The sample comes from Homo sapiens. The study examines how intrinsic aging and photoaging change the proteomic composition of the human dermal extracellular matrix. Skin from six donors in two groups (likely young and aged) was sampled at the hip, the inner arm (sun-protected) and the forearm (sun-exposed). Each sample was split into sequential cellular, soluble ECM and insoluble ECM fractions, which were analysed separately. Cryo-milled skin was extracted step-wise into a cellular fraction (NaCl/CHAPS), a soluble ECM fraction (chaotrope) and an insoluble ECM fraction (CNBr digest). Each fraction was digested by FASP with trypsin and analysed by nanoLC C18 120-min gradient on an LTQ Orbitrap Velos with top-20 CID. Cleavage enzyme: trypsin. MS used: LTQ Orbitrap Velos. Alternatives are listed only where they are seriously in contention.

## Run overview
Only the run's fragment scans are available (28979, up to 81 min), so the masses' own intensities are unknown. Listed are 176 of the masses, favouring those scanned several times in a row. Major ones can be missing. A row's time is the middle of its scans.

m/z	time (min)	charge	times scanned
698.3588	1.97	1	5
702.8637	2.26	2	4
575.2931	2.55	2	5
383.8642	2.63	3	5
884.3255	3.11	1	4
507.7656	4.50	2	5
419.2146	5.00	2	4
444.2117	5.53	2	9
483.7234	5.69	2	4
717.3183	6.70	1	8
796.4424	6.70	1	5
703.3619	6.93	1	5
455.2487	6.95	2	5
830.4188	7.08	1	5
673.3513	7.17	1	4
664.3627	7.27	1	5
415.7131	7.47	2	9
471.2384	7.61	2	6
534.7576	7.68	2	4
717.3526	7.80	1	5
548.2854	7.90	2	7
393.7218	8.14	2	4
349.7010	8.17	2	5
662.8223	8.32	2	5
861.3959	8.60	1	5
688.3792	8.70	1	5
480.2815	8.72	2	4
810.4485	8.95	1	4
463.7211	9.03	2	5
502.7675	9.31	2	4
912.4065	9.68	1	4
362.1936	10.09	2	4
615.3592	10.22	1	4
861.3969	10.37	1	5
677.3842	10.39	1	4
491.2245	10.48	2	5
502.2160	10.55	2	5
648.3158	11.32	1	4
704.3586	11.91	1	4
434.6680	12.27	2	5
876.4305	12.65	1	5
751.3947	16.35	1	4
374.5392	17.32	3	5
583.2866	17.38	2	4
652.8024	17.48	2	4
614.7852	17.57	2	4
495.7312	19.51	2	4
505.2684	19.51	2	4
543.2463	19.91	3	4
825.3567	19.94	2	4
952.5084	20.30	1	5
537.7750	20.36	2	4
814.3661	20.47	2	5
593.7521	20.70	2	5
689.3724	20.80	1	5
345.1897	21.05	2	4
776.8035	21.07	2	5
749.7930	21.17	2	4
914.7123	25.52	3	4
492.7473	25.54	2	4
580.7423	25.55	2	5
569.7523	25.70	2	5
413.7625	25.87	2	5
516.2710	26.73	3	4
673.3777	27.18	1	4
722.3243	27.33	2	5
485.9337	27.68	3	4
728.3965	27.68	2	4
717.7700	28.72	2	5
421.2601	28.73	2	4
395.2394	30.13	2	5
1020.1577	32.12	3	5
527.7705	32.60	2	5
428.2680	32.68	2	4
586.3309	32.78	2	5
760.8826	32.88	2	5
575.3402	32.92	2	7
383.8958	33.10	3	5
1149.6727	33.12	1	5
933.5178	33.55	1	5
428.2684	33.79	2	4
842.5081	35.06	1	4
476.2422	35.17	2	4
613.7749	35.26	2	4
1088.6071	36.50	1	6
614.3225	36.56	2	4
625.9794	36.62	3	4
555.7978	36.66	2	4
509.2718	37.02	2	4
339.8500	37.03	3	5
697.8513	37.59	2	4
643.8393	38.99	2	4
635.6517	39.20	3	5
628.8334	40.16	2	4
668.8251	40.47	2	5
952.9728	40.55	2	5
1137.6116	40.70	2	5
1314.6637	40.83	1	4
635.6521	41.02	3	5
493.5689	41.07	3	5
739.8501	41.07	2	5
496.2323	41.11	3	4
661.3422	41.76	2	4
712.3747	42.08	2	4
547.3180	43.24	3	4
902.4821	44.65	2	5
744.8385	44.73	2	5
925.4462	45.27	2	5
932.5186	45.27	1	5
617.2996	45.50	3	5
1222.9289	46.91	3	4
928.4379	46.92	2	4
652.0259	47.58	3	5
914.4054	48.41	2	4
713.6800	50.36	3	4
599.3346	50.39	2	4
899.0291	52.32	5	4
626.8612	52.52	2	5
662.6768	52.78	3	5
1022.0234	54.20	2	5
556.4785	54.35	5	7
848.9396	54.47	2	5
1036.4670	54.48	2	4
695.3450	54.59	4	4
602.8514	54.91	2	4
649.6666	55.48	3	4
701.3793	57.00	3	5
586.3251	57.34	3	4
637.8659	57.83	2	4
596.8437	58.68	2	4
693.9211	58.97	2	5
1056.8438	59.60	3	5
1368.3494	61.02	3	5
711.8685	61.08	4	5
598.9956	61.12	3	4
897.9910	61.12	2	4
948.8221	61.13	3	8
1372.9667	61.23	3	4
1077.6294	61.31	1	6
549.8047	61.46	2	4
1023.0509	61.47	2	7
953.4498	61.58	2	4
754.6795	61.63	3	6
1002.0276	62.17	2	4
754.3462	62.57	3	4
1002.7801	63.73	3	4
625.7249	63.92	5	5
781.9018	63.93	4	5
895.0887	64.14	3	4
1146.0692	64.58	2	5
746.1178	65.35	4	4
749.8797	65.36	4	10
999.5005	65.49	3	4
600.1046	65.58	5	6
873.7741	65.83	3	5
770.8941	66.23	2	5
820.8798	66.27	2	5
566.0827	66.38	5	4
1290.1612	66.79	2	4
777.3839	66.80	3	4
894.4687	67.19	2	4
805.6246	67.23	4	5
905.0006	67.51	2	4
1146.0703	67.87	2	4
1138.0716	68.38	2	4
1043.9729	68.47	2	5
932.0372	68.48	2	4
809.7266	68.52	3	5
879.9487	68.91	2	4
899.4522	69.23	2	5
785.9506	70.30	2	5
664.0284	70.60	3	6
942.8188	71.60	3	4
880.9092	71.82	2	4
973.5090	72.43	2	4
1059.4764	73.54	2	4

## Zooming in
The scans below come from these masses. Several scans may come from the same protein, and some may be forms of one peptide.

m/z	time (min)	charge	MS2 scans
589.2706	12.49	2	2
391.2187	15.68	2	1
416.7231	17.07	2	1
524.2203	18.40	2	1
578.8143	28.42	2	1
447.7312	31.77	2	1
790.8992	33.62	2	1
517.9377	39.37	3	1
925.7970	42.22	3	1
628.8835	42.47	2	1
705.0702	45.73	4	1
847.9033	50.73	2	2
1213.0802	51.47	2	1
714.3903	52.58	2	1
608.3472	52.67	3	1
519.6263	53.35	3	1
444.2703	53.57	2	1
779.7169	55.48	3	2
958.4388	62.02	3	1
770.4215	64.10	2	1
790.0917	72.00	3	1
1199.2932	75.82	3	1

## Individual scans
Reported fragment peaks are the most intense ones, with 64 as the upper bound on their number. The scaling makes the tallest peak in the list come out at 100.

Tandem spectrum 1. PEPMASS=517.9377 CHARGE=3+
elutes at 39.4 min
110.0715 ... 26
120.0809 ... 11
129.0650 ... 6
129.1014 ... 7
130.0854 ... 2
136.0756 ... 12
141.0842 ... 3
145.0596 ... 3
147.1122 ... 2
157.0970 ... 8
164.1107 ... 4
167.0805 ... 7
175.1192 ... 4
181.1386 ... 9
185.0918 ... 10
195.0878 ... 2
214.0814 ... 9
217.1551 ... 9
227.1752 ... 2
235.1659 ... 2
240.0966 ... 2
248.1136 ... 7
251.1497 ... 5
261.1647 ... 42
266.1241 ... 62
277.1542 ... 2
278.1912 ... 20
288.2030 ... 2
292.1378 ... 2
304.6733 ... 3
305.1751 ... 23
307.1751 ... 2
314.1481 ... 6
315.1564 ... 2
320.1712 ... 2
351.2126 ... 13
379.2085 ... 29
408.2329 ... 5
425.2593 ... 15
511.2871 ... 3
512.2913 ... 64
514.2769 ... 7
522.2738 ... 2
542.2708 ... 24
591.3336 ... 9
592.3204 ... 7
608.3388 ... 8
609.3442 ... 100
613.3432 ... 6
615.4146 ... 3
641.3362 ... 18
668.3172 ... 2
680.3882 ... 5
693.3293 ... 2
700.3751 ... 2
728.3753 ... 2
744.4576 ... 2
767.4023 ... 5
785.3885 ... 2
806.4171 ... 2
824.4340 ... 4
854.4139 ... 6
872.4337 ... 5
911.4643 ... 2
Marked peaks: {"147.1122": "y1 +K", "824.4340": "y7", "266.1241": "b2 +QH", "379.2085": "b3 +L", "542.2708": "b4 +Y", "315.1564": "b5²⁺ +S", "728.3753": "b6 +V", "129.1014": "y1-H2O", "130.0854": "y1-NH3", "806.4171": "y7-H2O", "248.1136": "b2-H2O", "351.2126": "a3", "514.2769": "a4", "700.3751": "a6", "110.0715": "immonium H", "120.0809": "immonium F", "136.0756": "immonium Y"}
Ranking:
- QHLYSVFDRATSK	probable
From: Retinol-binding protein 3 (RBP3, P10745)

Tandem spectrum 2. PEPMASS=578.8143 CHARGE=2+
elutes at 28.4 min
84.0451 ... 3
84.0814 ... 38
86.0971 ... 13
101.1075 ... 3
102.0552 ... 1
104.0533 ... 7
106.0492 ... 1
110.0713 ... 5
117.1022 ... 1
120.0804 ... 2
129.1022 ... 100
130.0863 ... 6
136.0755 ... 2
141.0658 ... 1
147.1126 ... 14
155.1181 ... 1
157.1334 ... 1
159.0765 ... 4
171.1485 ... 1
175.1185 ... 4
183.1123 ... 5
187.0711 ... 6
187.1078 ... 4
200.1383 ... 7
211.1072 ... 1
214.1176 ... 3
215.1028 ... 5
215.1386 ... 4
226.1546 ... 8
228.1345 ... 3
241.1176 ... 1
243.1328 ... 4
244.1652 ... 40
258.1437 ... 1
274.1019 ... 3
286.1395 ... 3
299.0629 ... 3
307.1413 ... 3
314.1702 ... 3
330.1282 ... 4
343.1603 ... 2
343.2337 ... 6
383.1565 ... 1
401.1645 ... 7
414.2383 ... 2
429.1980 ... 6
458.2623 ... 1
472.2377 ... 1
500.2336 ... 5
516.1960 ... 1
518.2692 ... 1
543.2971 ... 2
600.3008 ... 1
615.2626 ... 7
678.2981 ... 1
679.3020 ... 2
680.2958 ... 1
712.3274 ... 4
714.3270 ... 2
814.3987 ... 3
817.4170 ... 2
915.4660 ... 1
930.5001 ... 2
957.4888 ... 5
Marked peaks: {"147.1126": "y1 +K", "244.1652": "y2 +P", "343.2337": "y3 +V", "458.2623": "y4 +D", "957.4888": "y9", "543.2971": "y10²⁺ +K", "200.1383": "b2 +AK", "600.3008": "b6", "814.3987": "b8 +VD", "129.1022": "y1-H2O", "130.0863": "y1-NH3", "226.1546": "y2-H2O", "183.1123": "b2-NH3", "286.1395": "internal GEV", "314.1702": "internal VDV", "330.1282": "internal DVD", "401.1645": "internal GEVD", "429.1980": "internal VDVD", "84.0451": "immonium E-H2O", "84.0814": "immonium K-NH3", "101.1075": "immonium K", "102.0552": "immonium E"}
Ranking:
- AKGEVDVDVPK	confident
From: Neuroblast differentiation-associated protein AHNAK (AHNAK, Q09666)

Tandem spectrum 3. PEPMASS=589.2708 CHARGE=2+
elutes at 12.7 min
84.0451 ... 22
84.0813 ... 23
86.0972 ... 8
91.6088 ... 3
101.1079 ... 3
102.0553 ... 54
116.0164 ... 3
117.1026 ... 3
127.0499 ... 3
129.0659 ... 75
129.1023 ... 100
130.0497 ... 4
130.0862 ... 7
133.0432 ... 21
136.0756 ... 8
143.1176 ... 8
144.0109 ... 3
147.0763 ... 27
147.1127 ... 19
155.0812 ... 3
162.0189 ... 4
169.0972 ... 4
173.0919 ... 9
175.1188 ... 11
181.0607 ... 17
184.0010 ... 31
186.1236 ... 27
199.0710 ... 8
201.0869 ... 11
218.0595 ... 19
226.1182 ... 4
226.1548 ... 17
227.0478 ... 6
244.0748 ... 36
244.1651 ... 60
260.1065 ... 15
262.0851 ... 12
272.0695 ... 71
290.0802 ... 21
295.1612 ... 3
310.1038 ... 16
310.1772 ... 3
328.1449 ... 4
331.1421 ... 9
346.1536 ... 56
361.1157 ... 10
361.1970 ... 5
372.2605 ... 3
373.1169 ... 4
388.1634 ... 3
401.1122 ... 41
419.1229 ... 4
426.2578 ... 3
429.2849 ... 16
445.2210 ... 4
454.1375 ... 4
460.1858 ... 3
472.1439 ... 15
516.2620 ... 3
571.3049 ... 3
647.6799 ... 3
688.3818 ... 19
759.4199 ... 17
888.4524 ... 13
Marked peaks: {"147.1127": "y1 +K", "244.1651": "y2 +P", "372.2605": "y3 +K", "429.2849": "y4 +G", "295.1612": "y5²⁺ +C[Carbamidomethyl]", "688.3818": "y6 +V", "759.4199": "y7 +A", "888.4524": "y8 +E", "290.0802": "b2 +EC[Carbamidomethyl]", "419.1229": "b3 +E", "129.1023": "y1-H2O", "130.0862": "y1-NH3", "226.1548": "y2-H2O", "272.0695": "b2-H2O", "401.1122": "b3-H2O", "102.0553": "a1", "262.0851": "a2", "331.1421": "internal AVC[Carbamidomethyl]", "346.1536": "internal C[Carbamidomethyl]GK", "361.1157": "internal C[Carbamidomethyl]EA", "388.1634": "internal AVC[Carbamidomethyl]G", "445.2210": "internal VC[Carbamidomethyl]GK", "460.1858": "internal C[Carbamidomethyl]EAV", "84.0451": "immonium E-H2O", "84.0813": "immonium K-NH3", "101.1079": "immonium K", "133.0432": "immonium C(cam)"}
Ranking:
- EC[Carbamidomethyl]EAVC[Carbamidomethyl]GKPK	confident
From: Haptoglobin (HP, P00738) (or a close relative)

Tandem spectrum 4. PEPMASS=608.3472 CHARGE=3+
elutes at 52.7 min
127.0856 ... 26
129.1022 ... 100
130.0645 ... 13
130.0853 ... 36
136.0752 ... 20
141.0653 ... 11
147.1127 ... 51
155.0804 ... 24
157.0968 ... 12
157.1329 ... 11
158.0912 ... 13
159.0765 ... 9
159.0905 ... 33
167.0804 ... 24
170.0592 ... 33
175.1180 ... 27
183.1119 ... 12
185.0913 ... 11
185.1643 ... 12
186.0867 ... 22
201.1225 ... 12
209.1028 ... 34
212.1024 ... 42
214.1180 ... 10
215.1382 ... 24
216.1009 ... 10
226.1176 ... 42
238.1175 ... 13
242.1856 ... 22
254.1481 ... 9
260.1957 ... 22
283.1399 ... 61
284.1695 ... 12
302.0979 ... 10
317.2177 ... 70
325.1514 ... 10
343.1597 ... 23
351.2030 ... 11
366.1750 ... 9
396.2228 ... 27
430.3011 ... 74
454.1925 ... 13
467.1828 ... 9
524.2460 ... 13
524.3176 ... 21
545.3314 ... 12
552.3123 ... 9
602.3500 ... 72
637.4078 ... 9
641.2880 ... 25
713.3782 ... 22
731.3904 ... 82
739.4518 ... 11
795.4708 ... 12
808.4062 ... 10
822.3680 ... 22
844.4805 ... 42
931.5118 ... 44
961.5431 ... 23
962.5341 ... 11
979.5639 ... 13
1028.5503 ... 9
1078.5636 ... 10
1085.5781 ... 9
Marked peaks: {"147.1127": "y1 +K", "260.1957": "y2 +L", "317.2177": "y3 +G", "430.3011": "y4 +L", "545.3314": "y5 +D", "602.3500": "y6 +G", "731.3904": "y7 +E", "844.4805": "y8 +L", "931.5118": "y9 +S", "1028.5503": "y10 +P", "1085.5781": "y11 +G", "242.1856": "b2 +LK", "524.3176": "b5 +GPQ", "637.4078": "b6 +I", "795.4708": "b8 +TG", "979.5639": "b10 +PS", "129.1022": "y1-H2O", "130.0853": "y1-NH3", "713.3782": "y7-H2O", "254.1481": "b5-NH3²⁺", "961.5431": "b10-H2O", "962.5341": "b10-NH3", "127.0856": "internal GP-CO", "141.0653": "internal TG-H2O", "155.0804": "internal GP", "157.0968": "internal PS-CO", "159.0765": "internal TG", "167.0804": "internal PS-H2O", "183.1119": "internal SL-H2O", "185.0913": "internal PS", "201.1225": "internal SL", "215.1382": "internal IT", "226.1176": "internal PQ", "283.1399": "internal GPQ", "302.0979": "internal EGD", "343.1597": "internal TGPS", "396.2228": "internal GPQI"}
Ranking:
- LKGPQITGPSLEGDLGLK	confident
From: Neuroblast differentiation-associated protein AHNAK (AHNAK, Q09666)

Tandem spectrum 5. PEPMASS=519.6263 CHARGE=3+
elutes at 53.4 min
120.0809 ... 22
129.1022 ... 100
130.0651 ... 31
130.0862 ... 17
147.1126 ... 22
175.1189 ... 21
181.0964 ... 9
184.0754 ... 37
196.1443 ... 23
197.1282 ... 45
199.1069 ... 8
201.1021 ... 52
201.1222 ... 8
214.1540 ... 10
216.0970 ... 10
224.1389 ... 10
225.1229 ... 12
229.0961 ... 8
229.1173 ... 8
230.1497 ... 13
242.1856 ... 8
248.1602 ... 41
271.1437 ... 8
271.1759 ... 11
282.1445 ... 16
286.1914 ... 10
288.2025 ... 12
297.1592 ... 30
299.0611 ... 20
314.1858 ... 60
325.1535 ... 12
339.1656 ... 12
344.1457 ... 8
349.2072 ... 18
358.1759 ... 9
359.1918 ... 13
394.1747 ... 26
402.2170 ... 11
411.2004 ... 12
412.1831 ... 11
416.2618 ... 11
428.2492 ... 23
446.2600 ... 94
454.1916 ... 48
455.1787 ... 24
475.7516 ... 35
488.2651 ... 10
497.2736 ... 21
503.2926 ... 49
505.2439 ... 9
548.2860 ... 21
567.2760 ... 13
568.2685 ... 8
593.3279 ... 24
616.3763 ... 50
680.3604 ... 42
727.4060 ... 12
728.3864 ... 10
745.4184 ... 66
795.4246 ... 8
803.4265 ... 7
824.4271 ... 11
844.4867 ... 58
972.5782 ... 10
Marked peaks: {"175.1189": "y1 +R", "288.2025": "y2 +L", "416.2618": "y3 +Q", "503.2926": "y4 +S", "616.3763": "y5 +L", "745.4184": "y6 +E", "844.4867": "y7 +V", "972.5782": "y8 +K", "271.1759": "y2-NH3", "727.4060": "y6-H2O", "728.3864": "y6-NH3", "224.1389": "b2-H2O", "225.1229": "b2-NH3", "339.1656": "b3-H2O", "454.1916": "b4-H2O", "455.1787": "b4-NH3", "567.2760": "b5-H2O", "795.4246": "b7-NH3", "214.1540": "a2", "344.1457": "internal LDD"}
Ranking:
- QLDDLKVELSQLR	confident
From: Large ribosomal subunit protein uL29 (RPL35, P42766)

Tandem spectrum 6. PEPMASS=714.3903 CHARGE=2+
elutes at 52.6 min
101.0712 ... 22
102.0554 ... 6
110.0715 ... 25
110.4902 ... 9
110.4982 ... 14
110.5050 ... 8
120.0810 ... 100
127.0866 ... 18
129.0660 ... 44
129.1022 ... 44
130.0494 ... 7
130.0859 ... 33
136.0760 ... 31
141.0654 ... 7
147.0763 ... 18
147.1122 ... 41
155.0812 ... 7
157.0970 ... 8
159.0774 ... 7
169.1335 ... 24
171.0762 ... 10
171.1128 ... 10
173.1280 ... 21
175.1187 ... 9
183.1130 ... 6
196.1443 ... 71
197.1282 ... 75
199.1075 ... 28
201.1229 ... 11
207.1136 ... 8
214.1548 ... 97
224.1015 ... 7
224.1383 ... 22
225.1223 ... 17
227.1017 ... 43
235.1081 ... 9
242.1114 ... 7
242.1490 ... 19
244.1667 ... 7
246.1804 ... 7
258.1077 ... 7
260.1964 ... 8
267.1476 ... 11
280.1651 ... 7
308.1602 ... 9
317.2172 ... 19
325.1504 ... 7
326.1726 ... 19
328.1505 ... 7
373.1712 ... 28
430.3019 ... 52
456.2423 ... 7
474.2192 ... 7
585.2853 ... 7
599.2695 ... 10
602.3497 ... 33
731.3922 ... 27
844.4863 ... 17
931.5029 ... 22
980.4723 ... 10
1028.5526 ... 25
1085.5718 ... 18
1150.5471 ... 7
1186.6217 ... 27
Compared with scan 4, the neutral mass is about 395.25 Da lighter. Recurring here: scan 4's y3, y4, y6, y7, y8, y9, y10 and y11. Moved by the same mass: scan 4's b6 to 242.1490 (b2 here).
Marked peaks: {"147.1122": "y1 +K", "260.1964": "y2 +L", "317.2172": "y3 +G", "430.3019": "y4 +L", "602.3497": "y6 +GD", "731.3922": "y7 +E", "844.4863": "y8 +L", "931.5029": "y9 +S", "1028.5526": "y10 +P", "1085.5718": "y11 +G", "1186.6217": "y12 +T", "242.1490": "b2 +QI", "129.1022": "y1-H2O", "130.0859": "y1-NH3", "224.1383": "b2-H2O", "225.1223": "b2-NH3", "326.1726": "b3-NH3", "980.4723": "b10-H2O", "101.0712": "a1", "214.1548": "a2", "224.1015": "internal GPS-H2O", "242.1114": "internal GPS", "599.2695": "internal PSLEGD", "102.0554": "immonium E"}
Ranking:
- QITGPSLEGDLGLK	confident
From: Neuroblast differentiation-associated protein AHNAK (AHNAK, Q09666)

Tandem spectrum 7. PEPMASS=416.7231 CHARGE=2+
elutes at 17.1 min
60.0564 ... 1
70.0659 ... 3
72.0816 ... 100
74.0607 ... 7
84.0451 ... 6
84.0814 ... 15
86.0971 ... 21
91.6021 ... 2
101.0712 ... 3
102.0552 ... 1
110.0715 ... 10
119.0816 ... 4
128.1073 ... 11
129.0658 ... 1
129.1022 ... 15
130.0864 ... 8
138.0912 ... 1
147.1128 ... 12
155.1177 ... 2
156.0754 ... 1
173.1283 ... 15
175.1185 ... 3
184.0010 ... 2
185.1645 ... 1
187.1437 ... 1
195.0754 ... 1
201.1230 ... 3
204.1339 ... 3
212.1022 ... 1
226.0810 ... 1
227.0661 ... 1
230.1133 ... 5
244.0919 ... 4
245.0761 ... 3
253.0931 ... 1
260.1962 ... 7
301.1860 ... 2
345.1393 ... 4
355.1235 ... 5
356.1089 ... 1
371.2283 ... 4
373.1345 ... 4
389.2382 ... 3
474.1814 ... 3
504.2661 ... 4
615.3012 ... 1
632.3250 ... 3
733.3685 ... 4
Marked peaks: {"147.1128": "y1 +K", "260.1962": "y2 +L", "389.2382": "y3 +E", "504.2661": "y4 +D", "632.3250": "y5 +Q", "733.3685": "y6 +T", "201.1230": "b2 +VT", "129.1022": "y1-H2O", "130.0864": "y1-NH3", "371.2283": "y3-H2O", "615.3012": "y5-NH3", "173.1283": "a2", "301.1860": "a3", "212.1022": "internal TQ-H2O", "227.0661": "internal DE-H2O", "230.1133": "internal TQ", "244.0919": "internal QD", "245.0761": "internal DE", "345.1393": "internal TQD", "355.1235": "internal QDE-H2O", "373.1345": "internal QDE", "474.1814": "internal TQDE", "72.0816": "immonium V", "74.0607": "immonium T", "84.0451": "immonium E-H2O", "84.0814": "immonium K-NH3", "86.0971": "immonium L/I", "101.0712": "immonium Q", "102.0552": "immonium E"}
Ranking:
- VTQDELK	confident
From: Nucleolin (NCL, P19338)

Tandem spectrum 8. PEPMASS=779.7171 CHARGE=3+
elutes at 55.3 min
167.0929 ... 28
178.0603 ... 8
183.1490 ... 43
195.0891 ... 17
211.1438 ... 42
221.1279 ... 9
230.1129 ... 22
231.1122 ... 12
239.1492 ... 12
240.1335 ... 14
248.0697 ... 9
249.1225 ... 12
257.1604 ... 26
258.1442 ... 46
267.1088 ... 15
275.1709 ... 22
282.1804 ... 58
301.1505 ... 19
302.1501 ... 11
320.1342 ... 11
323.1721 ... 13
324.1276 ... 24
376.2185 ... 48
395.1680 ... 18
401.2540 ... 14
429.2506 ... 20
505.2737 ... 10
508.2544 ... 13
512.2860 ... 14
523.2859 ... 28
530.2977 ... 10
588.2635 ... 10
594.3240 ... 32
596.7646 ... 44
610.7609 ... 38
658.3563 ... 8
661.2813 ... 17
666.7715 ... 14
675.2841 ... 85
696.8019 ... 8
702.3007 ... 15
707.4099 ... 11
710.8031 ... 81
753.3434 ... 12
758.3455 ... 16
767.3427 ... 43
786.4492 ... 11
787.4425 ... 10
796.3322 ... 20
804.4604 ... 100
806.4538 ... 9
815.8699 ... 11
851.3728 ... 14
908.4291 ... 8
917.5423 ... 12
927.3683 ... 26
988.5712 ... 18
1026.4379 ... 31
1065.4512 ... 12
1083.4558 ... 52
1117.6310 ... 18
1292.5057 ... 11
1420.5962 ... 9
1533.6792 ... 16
Marked peaks: {"275.1709": "y2 +QK", "376.2185": "y3 +T", "523.2859": "y4 +F", "594.3240": "y5 +A", "707.4099": "y6 +L", "804.4604": "y7 +P", "917.5423": "y8 +L", "1117.6310": "y10 +EA", "301.1505": "b3 +KGD", "796.3322": "b7", "927.3683": "b8 +M", "1026.4379": "b9 +V", "1083.4558": "b10 +G", "610.7609": "b11²⁺ +H", "675.2841": "b12²⁺ +E", "1420.5962": "b13 +A", "710.8031": "b13²⁺", "1533.6792": "b14 +L", "767.3427": "b14²⁺", "815.8699": "b15²⁺ +P", "257.1604": "y2-H2O", "258.1442": "y2-NH3", "505.2737": "y4-H2O", "786.4492": "y7-H2O", "1065.4512": "b10-H2O", "666.7715": "b12-NH3²⁺", "758.3455": "b14-H2O²⁺", "167.0929": "internal GH-CO", "183.1490": "internal LP-CO", "195.0891": "internal GH", "211.1438": "internal LP", "221.1279": "internal TF-CO", "230.1129": "internal TQ", "231.1122": "internal TF-H2O", "248.0697": "internal SC[Carbamidomethyl]", "249.1225": "internal TF", "267.1088": "internal HE", "282.1804": "internal ALP", "324.1276": "internal GHE", "395.1680": "internal GHEA", "429.2506": "internal PLAF", "530.2977": "internal PLAFT", "658.3563": "internal PLAFTQ"}
Ranking:
- KGDTFSC[Carbamidomethyl]MVGHEALPLAFTQK	confident
From: Immunoglobulin heavy constant alpha 1 (IGHA1, P01876)

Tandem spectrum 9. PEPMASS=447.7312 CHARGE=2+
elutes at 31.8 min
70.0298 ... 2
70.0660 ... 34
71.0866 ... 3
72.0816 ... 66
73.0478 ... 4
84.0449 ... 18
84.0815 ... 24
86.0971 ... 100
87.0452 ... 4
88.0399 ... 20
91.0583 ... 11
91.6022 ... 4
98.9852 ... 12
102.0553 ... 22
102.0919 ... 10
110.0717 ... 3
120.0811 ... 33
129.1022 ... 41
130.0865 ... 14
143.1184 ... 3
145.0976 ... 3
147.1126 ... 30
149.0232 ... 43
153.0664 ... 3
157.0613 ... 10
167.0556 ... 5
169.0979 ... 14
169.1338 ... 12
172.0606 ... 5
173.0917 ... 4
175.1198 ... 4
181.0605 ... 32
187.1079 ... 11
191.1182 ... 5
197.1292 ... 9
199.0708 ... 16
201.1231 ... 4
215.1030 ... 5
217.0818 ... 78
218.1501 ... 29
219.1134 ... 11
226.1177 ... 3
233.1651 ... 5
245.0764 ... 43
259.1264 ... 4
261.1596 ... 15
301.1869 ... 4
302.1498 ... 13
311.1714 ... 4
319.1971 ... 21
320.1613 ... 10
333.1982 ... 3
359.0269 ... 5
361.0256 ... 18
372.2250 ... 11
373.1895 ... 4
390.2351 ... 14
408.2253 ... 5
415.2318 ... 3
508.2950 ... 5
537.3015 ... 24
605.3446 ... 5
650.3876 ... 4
Marked peaks: {"147.1126": "y1 +K", "218.1501": "y2 +A", "319.1971": "y3 +T", "390.2351": "y4 +A", "537.3015": "y5 +F", "650.3876": "y6 +I", "245.0764": "b2 +DE", "129.1022": "y1-H2O", "130.0865": "y1-NH3", "201.1231": "y2-NH3", "301.1869": "y3-H2O", "372.2250": "y4-H2O", "187.1079": "y4-NH3²⁺", "88.0399": "a1", "217.0818": "a2", "145.0976": "internal AT-CO", "173.0917": "internal AT", "191.1182": "internal FA-CO", "219.1134": "internal FA", "233.1651": "internal IF-CO", "261.1596": "internal IF", "302.1498": "internal FAT-H2O", "320.1613": "internal FAT", "84.0449": "immonium E-H2O", "84.0815": "immonium K-NH3", "86.0971": "immonium L/I", "102.0553": "immonium E", "120.0811": "immonium F"}
Ranking:
- DEIFATAK	confident
From: Myosin-11 (MYH11, P35749)

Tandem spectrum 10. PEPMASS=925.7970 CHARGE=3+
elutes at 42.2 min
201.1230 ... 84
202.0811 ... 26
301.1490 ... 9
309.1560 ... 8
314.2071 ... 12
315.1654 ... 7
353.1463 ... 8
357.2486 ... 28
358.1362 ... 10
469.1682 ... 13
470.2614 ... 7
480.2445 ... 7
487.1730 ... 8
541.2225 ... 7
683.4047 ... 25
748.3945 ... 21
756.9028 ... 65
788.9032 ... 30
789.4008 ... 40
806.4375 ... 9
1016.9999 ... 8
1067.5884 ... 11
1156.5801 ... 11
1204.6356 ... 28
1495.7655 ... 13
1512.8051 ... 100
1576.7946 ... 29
Marked peaks: {"357.2486": "y3 +PLK", "683.4047": "y6 +PTQ", "1067.5884": "y9 +NNR", "1576.7946": "y13", "788.9032": "y13²⁺", "1016.9999": "y18²⁺", "201.1230": "b2 +SL", "314.2071": "b3 +L", "1512.8051": "y13-CH4SO", "756.9028": "y13-CH4SO²⁺", "202.0811": "internal SN", "301.1490": "internal SNV", "315.1654": "internal LSN", "358.1362": "internal GDNA", "789.4008": "y13²⁺ isotope"}
Ranking:
- SLLSNVEGDNAVPM[Oxidation]QHNNRPTQPLK	probable
From: Carbonic anhydrase 1 (CA1, P00915)

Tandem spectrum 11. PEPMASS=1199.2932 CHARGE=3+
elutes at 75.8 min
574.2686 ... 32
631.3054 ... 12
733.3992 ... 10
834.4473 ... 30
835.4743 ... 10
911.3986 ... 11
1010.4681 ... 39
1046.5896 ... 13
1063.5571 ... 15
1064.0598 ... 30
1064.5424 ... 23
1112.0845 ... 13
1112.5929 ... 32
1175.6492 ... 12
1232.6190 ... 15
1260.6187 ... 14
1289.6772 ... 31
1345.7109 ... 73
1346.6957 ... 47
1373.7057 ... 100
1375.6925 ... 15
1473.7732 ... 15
Marked peaks: {"733.3992": "y6", "834.4473": "y7 +T", "1046.5896": "y9 +LV", "1175.6492": "y10 +E", "1289.6772": "y11 +N", "1063.5571": "y19²⁺", "1112.0845": "y20²⁺ +P", "911.3986": "b8", "1010.4681": "b9 +V", "574.2686": "b10²⁺ +H", "1260.6187": "b11 +L", "1373.7057": "b12 +L", "1232.6190": "a11", "1064.0598": "y19²⁺ isotope", "1112.5929": "y20²⁺ isotope"}
Ranking:
- SGNTFRPEVHLLPPPSEELALNELVTLTC[Carbamidomethyl]LAR plus a sodium ion in place of a proton (+21.982 Da), site not determined	possible
From: Immunoglobulin heavy constant alpha 1 (IGHA1, P01876) (or a close relative), if the peptide is right

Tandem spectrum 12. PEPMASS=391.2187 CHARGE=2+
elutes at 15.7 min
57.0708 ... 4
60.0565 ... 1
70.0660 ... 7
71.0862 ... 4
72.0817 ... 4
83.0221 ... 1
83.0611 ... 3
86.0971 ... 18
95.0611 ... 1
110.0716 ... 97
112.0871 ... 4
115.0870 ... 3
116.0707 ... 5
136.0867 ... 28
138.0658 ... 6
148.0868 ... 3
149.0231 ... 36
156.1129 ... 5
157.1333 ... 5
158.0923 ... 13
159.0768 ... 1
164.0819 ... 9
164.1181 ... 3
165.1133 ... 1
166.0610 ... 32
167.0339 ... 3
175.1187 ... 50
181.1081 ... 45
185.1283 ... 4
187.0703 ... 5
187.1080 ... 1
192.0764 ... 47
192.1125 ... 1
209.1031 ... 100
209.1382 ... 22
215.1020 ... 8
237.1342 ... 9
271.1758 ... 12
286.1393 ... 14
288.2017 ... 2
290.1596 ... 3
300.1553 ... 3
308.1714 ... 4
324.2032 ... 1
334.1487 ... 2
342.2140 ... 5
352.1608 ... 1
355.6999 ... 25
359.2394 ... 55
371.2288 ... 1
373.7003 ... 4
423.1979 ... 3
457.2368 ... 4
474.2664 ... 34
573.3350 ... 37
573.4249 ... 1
Marked peaks: {"175.1187": "y1 +R", "288.2017": "y2 +L", "359.2394": "y3 +A", "474.2664": "y4 +D", "573.3350": "y5 +V", "355.6999": "y6²⁺ +H", "209.1031": "b2 +AH", "308.1714": "b3 +V", "423.1979": "b4 +D", "158.0923": "y1-NH3", "271.1758": "y2-NH3", "342.2140": "y3-NH3", "457.2368": "y4-NH3", "290.1596": "b3-H2O", "181.1081": "a2", "157.1333": "internal AL-CO", "159.0768": "internal DA-CO", "185.1283": "internal AL", "187.0703": "internal DA", "187.1080": "internal VD-CO", "209.1382": "internal HV-CO", "215.1020": "internal VD", "237.1342": "internal HV", "286.1393": "internal VDA", "300.1553": "internal DAL", "352.1608": "internal HVD", "72.0817": "immonium V", "86.0971": "immonium L/I", "110.0716": "immonium H", "112.0871": "immonium R-NH3"}
Ranking:
- AHVDALR	confident
From: Apolipoprotein A-I (APOA1, P02647)

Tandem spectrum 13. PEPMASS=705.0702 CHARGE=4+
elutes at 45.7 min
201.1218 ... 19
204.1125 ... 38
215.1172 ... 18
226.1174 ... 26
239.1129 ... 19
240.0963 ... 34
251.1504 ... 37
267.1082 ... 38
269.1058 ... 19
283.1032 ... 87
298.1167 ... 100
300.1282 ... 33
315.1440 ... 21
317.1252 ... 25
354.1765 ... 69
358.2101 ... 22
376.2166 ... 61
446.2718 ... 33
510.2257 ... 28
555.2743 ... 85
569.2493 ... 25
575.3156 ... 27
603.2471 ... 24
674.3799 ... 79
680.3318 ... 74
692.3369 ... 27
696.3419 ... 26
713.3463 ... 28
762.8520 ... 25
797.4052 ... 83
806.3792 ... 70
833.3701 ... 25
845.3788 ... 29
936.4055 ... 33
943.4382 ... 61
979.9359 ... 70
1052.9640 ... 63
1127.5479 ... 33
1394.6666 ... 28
Marked peaks: {"376.2166": "y3 +TQK", "692.3369": "y5 +H[Oxidation]Y", "806.3792": "y6 +N", "943.4382": "y7 +H", "1127.5479": "y9 +AL", "762.8520": "y12²⁺ +MHE", "1052.9640": "y17²⁺", "315.1440": "b2 +WQ", "713.3463": "b6", "358.2101": "y3-H2O", "555.2743": "y9-H2O²⁺", "298.1167": "b2-NH3", "300.1282": "internal QGN"}
Ranking:
- WQQGNVFSC[Carbamidomethyl]SVMHEALHNH[Oxidation]YTQK	unlikely
From: Immunoglobulin gamma-1 heavy chain (P0DOX5) (or a close relative), if the peptide is right

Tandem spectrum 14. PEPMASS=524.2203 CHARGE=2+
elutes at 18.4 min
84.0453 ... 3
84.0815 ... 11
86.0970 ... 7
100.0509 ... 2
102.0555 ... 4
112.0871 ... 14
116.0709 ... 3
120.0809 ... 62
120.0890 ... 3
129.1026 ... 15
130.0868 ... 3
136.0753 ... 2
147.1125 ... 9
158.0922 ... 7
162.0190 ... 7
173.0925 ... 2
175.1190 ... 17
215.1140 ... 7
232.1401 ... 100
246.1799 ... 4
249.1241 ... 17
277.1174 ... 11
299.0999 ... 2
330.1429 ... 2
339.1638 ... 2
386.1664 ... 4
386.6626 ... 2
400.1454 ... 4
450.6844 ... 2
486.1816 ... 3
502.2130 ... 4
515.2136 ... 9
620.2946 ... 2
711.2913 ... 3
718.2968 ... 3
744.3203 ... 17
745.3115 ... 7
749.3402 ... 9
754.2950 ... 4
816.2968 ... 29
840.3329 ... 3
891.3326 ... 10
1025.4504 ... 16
Marked peaks: {"175.1190": "y1 +R", "232.1401": "y2 +G", "620.2946": "y6", "749.3402": "y7 +E", "450.6844": "y8²⁺ +E[Cation:Na]", "299.0999": "b2 +FE[Cation:Na]", "816.2968": "b7", "158.0922": "y1-NH3", "215.1140": "y2-NH3", "330.1429": "y3-NH3", "400.1454": "a3", "515.2136": "precursor-H2O²⁺", "173.0925": "internal TA", "84.0453": "immonium E-H2O", "102.0555": "immonium E", "112.0871": "immonium R-NH3", "120.0809": "immonium F"}
Ranking:
- FEETTADGR and a sodium ion in place of a proton (+21.982 Da), position not fixed by the fragments	probable
From: Fatty acid-binding protein 5 (FABP5, Q01469)

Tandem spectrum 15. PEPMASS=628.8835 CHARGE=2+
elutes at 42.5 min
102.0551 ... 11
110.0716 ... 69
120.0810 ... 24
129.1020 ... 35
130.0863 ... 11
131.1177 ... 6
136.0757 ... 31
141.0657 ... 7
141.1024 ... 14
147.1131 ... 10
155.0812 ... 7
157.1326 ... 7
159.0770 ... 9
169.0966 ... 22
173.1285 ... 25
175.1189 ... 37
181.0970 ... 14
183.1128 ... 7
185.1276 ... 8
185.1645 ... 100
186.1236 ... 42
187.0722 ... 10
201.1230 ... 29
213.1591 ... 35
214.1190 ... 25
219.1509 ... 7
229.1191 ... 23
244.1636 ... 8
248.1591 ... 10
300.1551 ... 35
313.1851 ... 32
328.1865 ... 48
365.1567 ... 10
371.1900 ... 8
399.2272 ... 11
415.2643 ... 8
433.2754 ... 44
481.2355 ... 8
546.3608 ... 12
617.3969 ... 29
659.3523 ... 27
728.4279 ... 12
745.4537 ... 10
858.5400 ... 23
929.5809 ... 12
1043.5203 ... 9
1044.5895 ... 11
Marked peaks: {"147.1131": "y1 +K", "248.1591": "y2 +T", "433.2754": "y3 +K[Carbamidomethyl]", "546.3608": "y4 +I", "617.3969": "y5 +A", "745.4537": "y6 +Q", "858.5400": "y7 +L", "929.5809": "y8 +A", "1044.5895": "y9 +D", "213.1591": "b2 +VL", "328.1865": "b3 +D", "399.2272": "b4 +A", "129.1020": "y1-H2O", "130.0863": "y1-NH3", "415.2643": "y3-H2O", "728.4279": "y6-NH3", "185.1645": "a2", "300.1551": "internal LDA", "313.1851": "internal ALQ"}
Ranking:
- VLDALQAIK[Carbamidomethyl]TK	probable
From: Carbonic anhydrase 1 (CA1, P00915)

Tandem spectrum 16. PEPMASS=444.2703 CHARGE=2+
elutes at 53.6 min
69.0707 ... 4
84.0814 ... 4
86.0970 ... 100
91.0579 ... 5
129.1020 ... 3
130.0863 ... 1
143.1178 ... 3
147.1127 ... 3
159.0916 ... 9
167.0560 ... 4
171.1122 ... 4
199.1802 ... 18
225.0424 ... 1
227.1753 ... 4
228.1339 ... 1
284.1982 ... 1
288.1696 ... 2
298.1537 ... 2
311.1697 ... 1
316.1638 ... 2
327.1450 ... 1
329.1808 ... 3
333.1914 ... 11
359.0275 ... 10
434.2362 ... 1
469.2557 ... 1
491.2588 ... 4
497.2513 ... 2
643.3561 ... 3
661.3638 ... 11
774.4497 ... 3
Marked peaks: {"147.1127": "y1 +K", "333.1914": "y2 +W", "661.3638": "y5 +AEK", "774.4497": "y6 +L", "227.1753": "b2 +IL", "129.1020": "y1-H2O", "130.0863": "y1-NH3", "316.1638": "y2-NH3", "643.3561": "y5-H2O", "199.1802": "a2", "311.1697": "internal AEK-H2O", "329.1808": "internal AEK", "84.0814": "immonium K-NH3", "86.0970": "immonium L/I", "159.0916": "immonium W"}
Ranking:
- ILAEKWK	probable
From: SH2 domain-containing protein 4B (SH2D4B, Q5SQS7)

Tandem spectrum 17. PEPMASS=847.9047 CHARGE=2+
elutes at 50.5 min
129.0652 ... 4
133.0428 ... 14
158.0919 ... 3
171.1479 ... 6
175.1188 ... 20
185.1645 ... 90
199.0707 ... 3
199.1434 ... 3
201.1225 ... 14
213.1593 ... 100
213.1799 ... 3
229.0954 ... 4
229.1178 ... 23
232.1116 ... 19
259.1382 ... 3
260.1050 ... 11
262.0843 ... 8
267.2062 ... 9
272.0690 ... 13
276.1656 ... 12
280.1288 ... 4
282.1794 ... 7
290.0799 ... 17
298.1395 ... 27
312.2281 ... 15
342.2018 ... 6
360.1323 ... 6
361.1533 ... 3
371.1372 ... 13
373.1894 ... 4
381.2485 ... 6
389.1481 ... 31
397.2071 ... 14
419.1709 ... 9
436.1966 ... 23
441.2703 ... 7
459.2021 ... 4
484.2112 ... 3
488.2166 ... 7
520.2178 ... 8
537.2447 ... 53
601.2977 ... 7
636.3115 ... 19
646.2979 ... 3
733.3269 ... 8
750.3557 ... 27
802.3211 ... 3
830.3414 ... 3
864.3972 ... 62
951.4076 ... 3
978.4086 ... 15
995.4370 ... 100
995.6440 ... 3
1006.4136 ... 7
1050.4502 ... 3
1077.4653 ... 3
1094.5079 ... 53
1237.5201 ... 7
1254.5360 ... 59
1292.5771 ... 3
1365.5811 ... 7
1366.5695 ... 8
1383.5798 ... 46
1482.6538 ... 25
Marked peaks: {"175.1188": "y1 +R", "276.1656": "y2 +T", "436.1966": "y3 +C[Carbamidomethyl]", "537.2447": "y4 +T", "636.3115": "y5 +V", "750.3557": "y6 +N", "864.3972": "y7 +N", "995.4370": "y8 +M", "1094.5079": "y9 +V", "1254.5360": "y10 +C[Carbamidomethyl]", "1383.5798": "y11 +E", "1482.6538": "y12 +V", "213.1593": "b2 +LV", "312.2281": "b3 +V", "441.2703": "b4 +E", "601.2977": "b5 +C[Carbamidomethyl]", "158.0919": "y1-NH3", "259.1382": "y2-NH3", "419.1709": "y3-NH3", "520.2178": "y4-NH3", "733.3269": "y6-NH3", "978.4086": "y8-NH3", "1237.5201": "y10-NH3", "1365.5811": "y11-H2O", "185.1645": "a2", "171.1479": "internal VV-CO", "199.1434": "internal VV", "201.1225": "internal VT", "229.1178": "internal VE", "232.1116": "internal C[Carbamidomethyl]V-CO", "260.1050": "internal C[Carbamidomethyl]V", "262.0843": "internal TC[Carbamidomethyl]", "272.0690": "internal EC[Carbamidomethyl]-H2O", "290.0799": "internal EC[Carbamidomethyl]", "360.1323": "internal MNN", "361.1533": "internal VTC[Carbamidomethyl]", "371.1372": "internal VEC[Carbamidomethyl]-H2O", "389.1481": "internal VEC[Carbamidomethyl]", "459.2021": "internal VMNN", "488.2166": "internal VVEC[Carbamidomethyl]", "133.0428": "immonium C(cam)"}
Ranking:
- LVVEC[Carbamidomethyl]VMNNVTC[Carbamidomethyl]TR	confident
From: Fatty acid-binding protein 5 (FABP5, Q01469)

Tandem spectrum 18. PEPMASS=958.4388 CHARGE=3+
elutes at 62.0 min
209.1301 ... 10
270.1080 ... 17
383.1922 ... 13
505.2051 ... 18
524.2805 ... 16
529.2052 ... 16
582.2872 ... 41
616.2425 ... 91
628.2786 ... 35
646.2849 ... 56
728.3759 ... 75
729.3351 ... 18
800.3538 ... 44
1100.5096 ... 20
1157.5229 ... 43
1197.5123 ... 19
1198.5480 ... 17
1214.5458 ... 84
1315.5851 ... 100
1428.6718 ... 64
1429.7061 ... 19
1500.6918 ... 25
Marked peaks: {"524.2805": "y4", "728.3759": "y6 +GF", "1100.5096": "y9 +NEE", "1157.5229": "y10 +G", "1214.5458": "y11 +G", "1315.5851": "y12 +T", "1428.6718": "y13 +I", "646.2849": "b7", "800.3538": "b9 +PG", "1197.5123": "y11-NH3", "529.2052": "b6-H2O", "582.2872": "b7-CH4SO", "628.2786": "b7-H2O", "270.1080": "internal PGD", "616.2425": "internal PGDSMQ"}
Ranking:
- M[Oxidation]GPSSAVPGDSMQLAITGGNEEGFFTTR	probable
From: Isoform C of Fibulin-1 (FBLN1, P23142-4)

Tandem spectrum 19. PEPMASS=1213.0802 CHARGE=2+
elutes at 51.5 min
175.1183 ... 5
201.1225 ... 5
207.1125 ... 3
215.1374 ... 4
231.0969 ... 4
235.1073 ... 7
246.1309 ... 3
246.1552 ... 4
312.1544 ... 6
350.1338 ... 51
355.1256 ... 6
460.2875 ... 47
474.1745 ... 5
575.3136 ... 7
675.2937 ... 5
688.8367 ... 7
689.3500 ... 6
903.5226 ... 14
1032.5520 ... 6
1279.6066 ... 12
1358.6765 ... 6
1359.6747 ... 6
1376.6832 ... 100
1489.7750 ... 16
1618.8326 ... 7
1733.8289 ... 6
Marked peaks: {"175.1183": "y1 +R", "246.1552": "y2 +A", "460.2875": "y4 +TI", "575.3136": "y5 +D", "903.5226": "y8 +SLK", "1376.6832": "y12", "688.8367": "y12²⁺", "1489.7750": "y13 +L", "235.1073": "b2 +YA", "350.1338": "b3 +D", "1358.6765": "y12-H2O", "675.2937": "b6-H2O", "207.1125": "a2", "201.1225": "internal SL", "215.1374": "internal LT", "231.0969": "internal TE", "1359.6747": "y12-H2O isotope"}
Ranking:
- YADLTEDQLPSC[Carbamidomethyl]ESLKDTIAR	confident
From: Phosphoglycerate mutase 1 (PGAM1, P18669)

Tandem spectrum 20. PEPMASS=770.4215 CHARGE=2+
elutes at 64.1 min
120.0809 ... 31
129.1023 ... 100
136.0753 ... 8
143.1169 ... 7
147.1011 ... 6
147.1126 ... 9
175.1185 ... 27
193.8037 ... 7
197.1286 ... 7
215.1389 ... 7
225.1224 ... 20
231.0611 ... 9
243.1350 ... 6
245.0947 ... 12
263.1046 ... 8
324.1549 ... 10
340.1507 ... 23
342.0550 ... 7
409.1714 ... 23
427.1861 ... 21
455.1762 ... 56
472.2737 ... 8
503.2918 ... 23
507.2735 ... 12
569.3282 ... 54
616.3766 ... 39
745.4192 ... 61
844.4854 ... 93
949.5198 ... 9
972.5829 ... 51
Against scan 5, this peptide measures about 17.03 Da lighter. The peaks in common include scan 5's y1, y4, y5, y6, y7 and y8.
Marked peaks: {"175.1185": "y1 +R", "503.2918": "y4 +SQL", "616.3766": "y5 +L", "745.4192": "y6 +E", "844.4854": "y7 +V", "972.5829": "y8 +K", "225.1224": "b2 +[Gln->pyro-Glu]-QL", "340.1507": "b3 +D", "455.1762": "b4 +D", "197.1286": "a2", "215.1389": "internal EL-CO", "231.0611": "internal DD", "243.1350": "internal EL"}
Ranking:
- [Gln->pyro-Glu]-QLDDLKVELSQLR	confident
From: Large ribosomal subunit protein uL29 (RPL35, P42766)

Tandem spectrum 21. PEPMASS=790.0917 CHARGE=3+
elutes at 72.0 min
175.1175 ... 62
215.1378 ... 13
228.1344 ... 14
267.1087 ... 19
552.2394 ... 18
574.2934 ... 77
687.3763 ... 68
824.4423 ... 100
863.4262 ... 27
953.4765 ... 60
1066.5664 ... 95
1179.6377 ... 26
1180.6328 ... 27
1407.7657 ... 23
Marked peaks: {"175.1175": "y1 +R", "574.2934": "y5", "687.3763": "y6 +I", "824.4423": "y7 +H", "953.4765": "y8 +E", "1066.5664": "y9 +I", "1179.6377": "y10 +L", "863.4262": "b8", "228.1344": "internal VQ", "267.1087": "internal EH", "1180.6328": "y10 isotope"}
Ranking:
- KFDVNTSAVQVLIEHIGNLDR	probable
From: Clathrin heavy chain 1 (CLTC, Q00610)

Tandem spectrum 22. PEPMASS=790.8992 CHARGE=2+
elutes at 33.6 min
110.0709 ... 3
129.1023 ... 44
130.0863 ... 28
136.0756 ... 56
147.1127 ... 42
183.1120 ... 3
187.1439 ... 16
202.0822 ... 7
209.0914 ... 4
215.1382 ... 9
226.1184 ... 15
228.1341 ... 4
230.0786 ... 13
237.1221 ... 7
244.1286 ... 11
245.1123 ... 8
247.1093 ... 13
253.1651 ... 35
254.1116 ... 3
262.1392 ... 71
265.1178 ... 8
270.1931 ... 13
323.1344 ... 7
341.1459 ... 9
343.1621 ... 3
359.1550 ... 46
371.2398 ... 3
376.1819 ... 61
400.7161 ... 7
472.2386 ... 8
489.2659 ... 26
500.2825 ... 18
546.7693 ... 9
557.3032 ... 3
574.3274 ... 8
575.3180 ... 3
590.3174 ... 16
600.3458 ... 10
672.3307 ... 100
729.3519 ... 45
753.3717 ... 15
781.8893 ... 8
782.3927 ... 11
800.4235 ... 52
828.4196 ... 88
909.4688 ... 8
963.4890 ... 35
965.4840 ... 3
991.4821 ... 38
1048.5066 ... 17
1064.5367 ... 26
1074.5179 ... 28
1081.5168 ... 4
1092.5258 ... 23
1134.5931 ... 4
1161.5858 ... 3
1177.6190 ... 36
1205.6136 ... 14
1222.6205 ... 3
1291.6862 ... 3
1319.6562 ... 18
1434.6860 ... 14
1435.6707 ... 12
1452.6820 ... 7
Marked peaks: {"147.1127": "y1 +K", "262.1392": "y2 +D", "376.1819": "y3 +N", "489.2659": "y4 +L", "590.3174": "y5 +T", "753.3717": "y6 +Y", "909.4688": "y8 +GV", "1081.5168": "y10 +GD", "270.1931": "b2 +LR", "371.2398": "b3 +T", "500.2825": "b4 +E", "557.3032": "b5 +G", "672.3307": "b6 +D", "729.3519": "b7 +G", "828.4196": "b8 +V", "991.4821": "b9 +Y", "1092.5258": "b10 +T", "546.7693": "b10²⁺", "1205.6136": "b11 +L", "1319.6562": "b12 +N", "1434.6860": "b13 +D", "129.1023": "y1-H2O", "130.0863": "y1-NH3", "244.1286": "y2-H2O", "245.1123": "y2-NH3", "359.1550": "y3-NH3", "472.2386": "y4-NH3", "253.1651": "b2-NH3", "1074.5179": "b10-H2O", "800.4235": "a8", "963.4890": "a9", "1064.5367": "a10", "1177.6190": "a11", "781.8893": "precursor-H2O²⁺", "782.3927": "precursor-NH3²⁺", "187.1439": "internal TL-CO", "202.0822": "internal ND-CO", "215.1382": "internal TL", "228.1341": "internal LN", "230.0786": "internal ND", "237.1221": "internal YT-CO", "247.1093": "internal YT-H2O", "265.1178": "internal YT", "343.1621": "internal LND", "136.0756": "immonium Y"}
Ranking:
- LRTEGDGVYTLNDK	confident
From: Haptoglobin (HP, P00738) (or a close relative)

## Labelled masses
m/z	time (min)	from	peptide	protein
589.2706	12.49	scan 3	EC[Carbamidomethyl]EAVC[Carbamidomethyl]GKPK	HP (or a close relative)
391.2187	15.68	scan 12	AHVDALR	APOA1
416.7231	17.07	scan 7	VTQDELK	NCL
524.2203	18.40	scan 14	FEETTADGR and a sodium ion in place of a proton (+21.982 Da), position not fixed by the fragments	FABP5
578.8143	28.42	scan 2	AKGEVDVDVPK	AHNAK
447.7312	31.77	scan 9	DEIFATAK	MYH11
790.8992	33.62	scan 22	LRTEGDGVYTLNDK	HP (or a close relative)
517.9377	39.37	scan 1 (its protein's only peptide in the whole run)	QHLYSVFDRATSK	RBP3 (rests on one peptide)
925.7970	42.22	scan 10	SLLSNVEGDNAVPM[Oxidation]QHNNRPTQPLK	CA1
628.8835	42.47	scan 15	VLDALQAIK[Carbamidomethyl]TK	CA1
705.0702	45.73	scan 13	WQQGNVFSC[Carbamidomethyl]SVMHEALHNH[Oxidation]YTQK (only a guess)	Immunoglobulin gamma-1 heavy chain (P0DOX5) (or a close relative), if the peptide is right
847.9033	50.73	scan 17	LVVEC[Carbamidomethyl]VMNNVTC[Carbamidomethyl]TR	FABP5
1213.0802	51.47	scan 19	YADLTEDQLPSC[Carbamidomethyl]ESLKDTIAR	PGAM1
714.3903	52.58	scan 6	QITGPSLEGDLGLK	AHNAK
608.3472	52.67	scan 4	LKGPQITGPSLEGDLGLK	AHNAK
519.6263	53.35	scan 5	QLDDLKVELSQLR	RPL35
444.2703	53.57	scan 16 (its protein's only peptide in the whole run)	ILAEKWK	SH2D4B (rests on one peptide)
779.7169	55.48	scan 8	KGDTFSC[Carbamidomethyl]MVGHEALPLAFTQK	IGHA1
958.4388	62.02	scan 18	M[Oxidation]GPSSAVPGDSMQLAITGGNEEGFFTTR	FBLN1
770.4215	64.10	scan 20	[Gln->pyro-Glu]-QLDDLKVELSQLR	RPL35
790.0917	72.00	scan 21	KFDVNTSAVQVLIEHIGNLDR	CLTC
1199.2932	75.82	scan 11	SGNTFRPEVHLLPPPSEELALNELVTLTC[Carbamidomethyl]LAR and a sodium ion in place of a proton (+21.982 Da), position not fixed by the fragments (only a guess)	IGHA1 (or a close relative), if the peptide is right

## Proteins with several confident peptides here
- Scans 2, 4 and 6: 3 peptides of Neuroblast differentiation-associated protein AHNAK (AHNAK, Q09666). These scans cover residues 370-387 and 2400-2410 of its 5890 residues.
- Scans 3 and 22: 2 peptides of Haptoglobin (HP, P00738). These scans cover residues 58-71 and 144-153 of its 406 residues. Each could also come from a close relative.
- Scans 10 and 15: 2 peptides of Carbonic anhydrase 1 (CA1, P00915). These scans cover residues 161-171 and 229-253 of its 261 residues.
- Scans 14 and 17: 2 peptides of Fatty acid-binding protein 5 (FABP5, Q01469). These scans cover residues 73-81 and 116-129 of its 135 residues.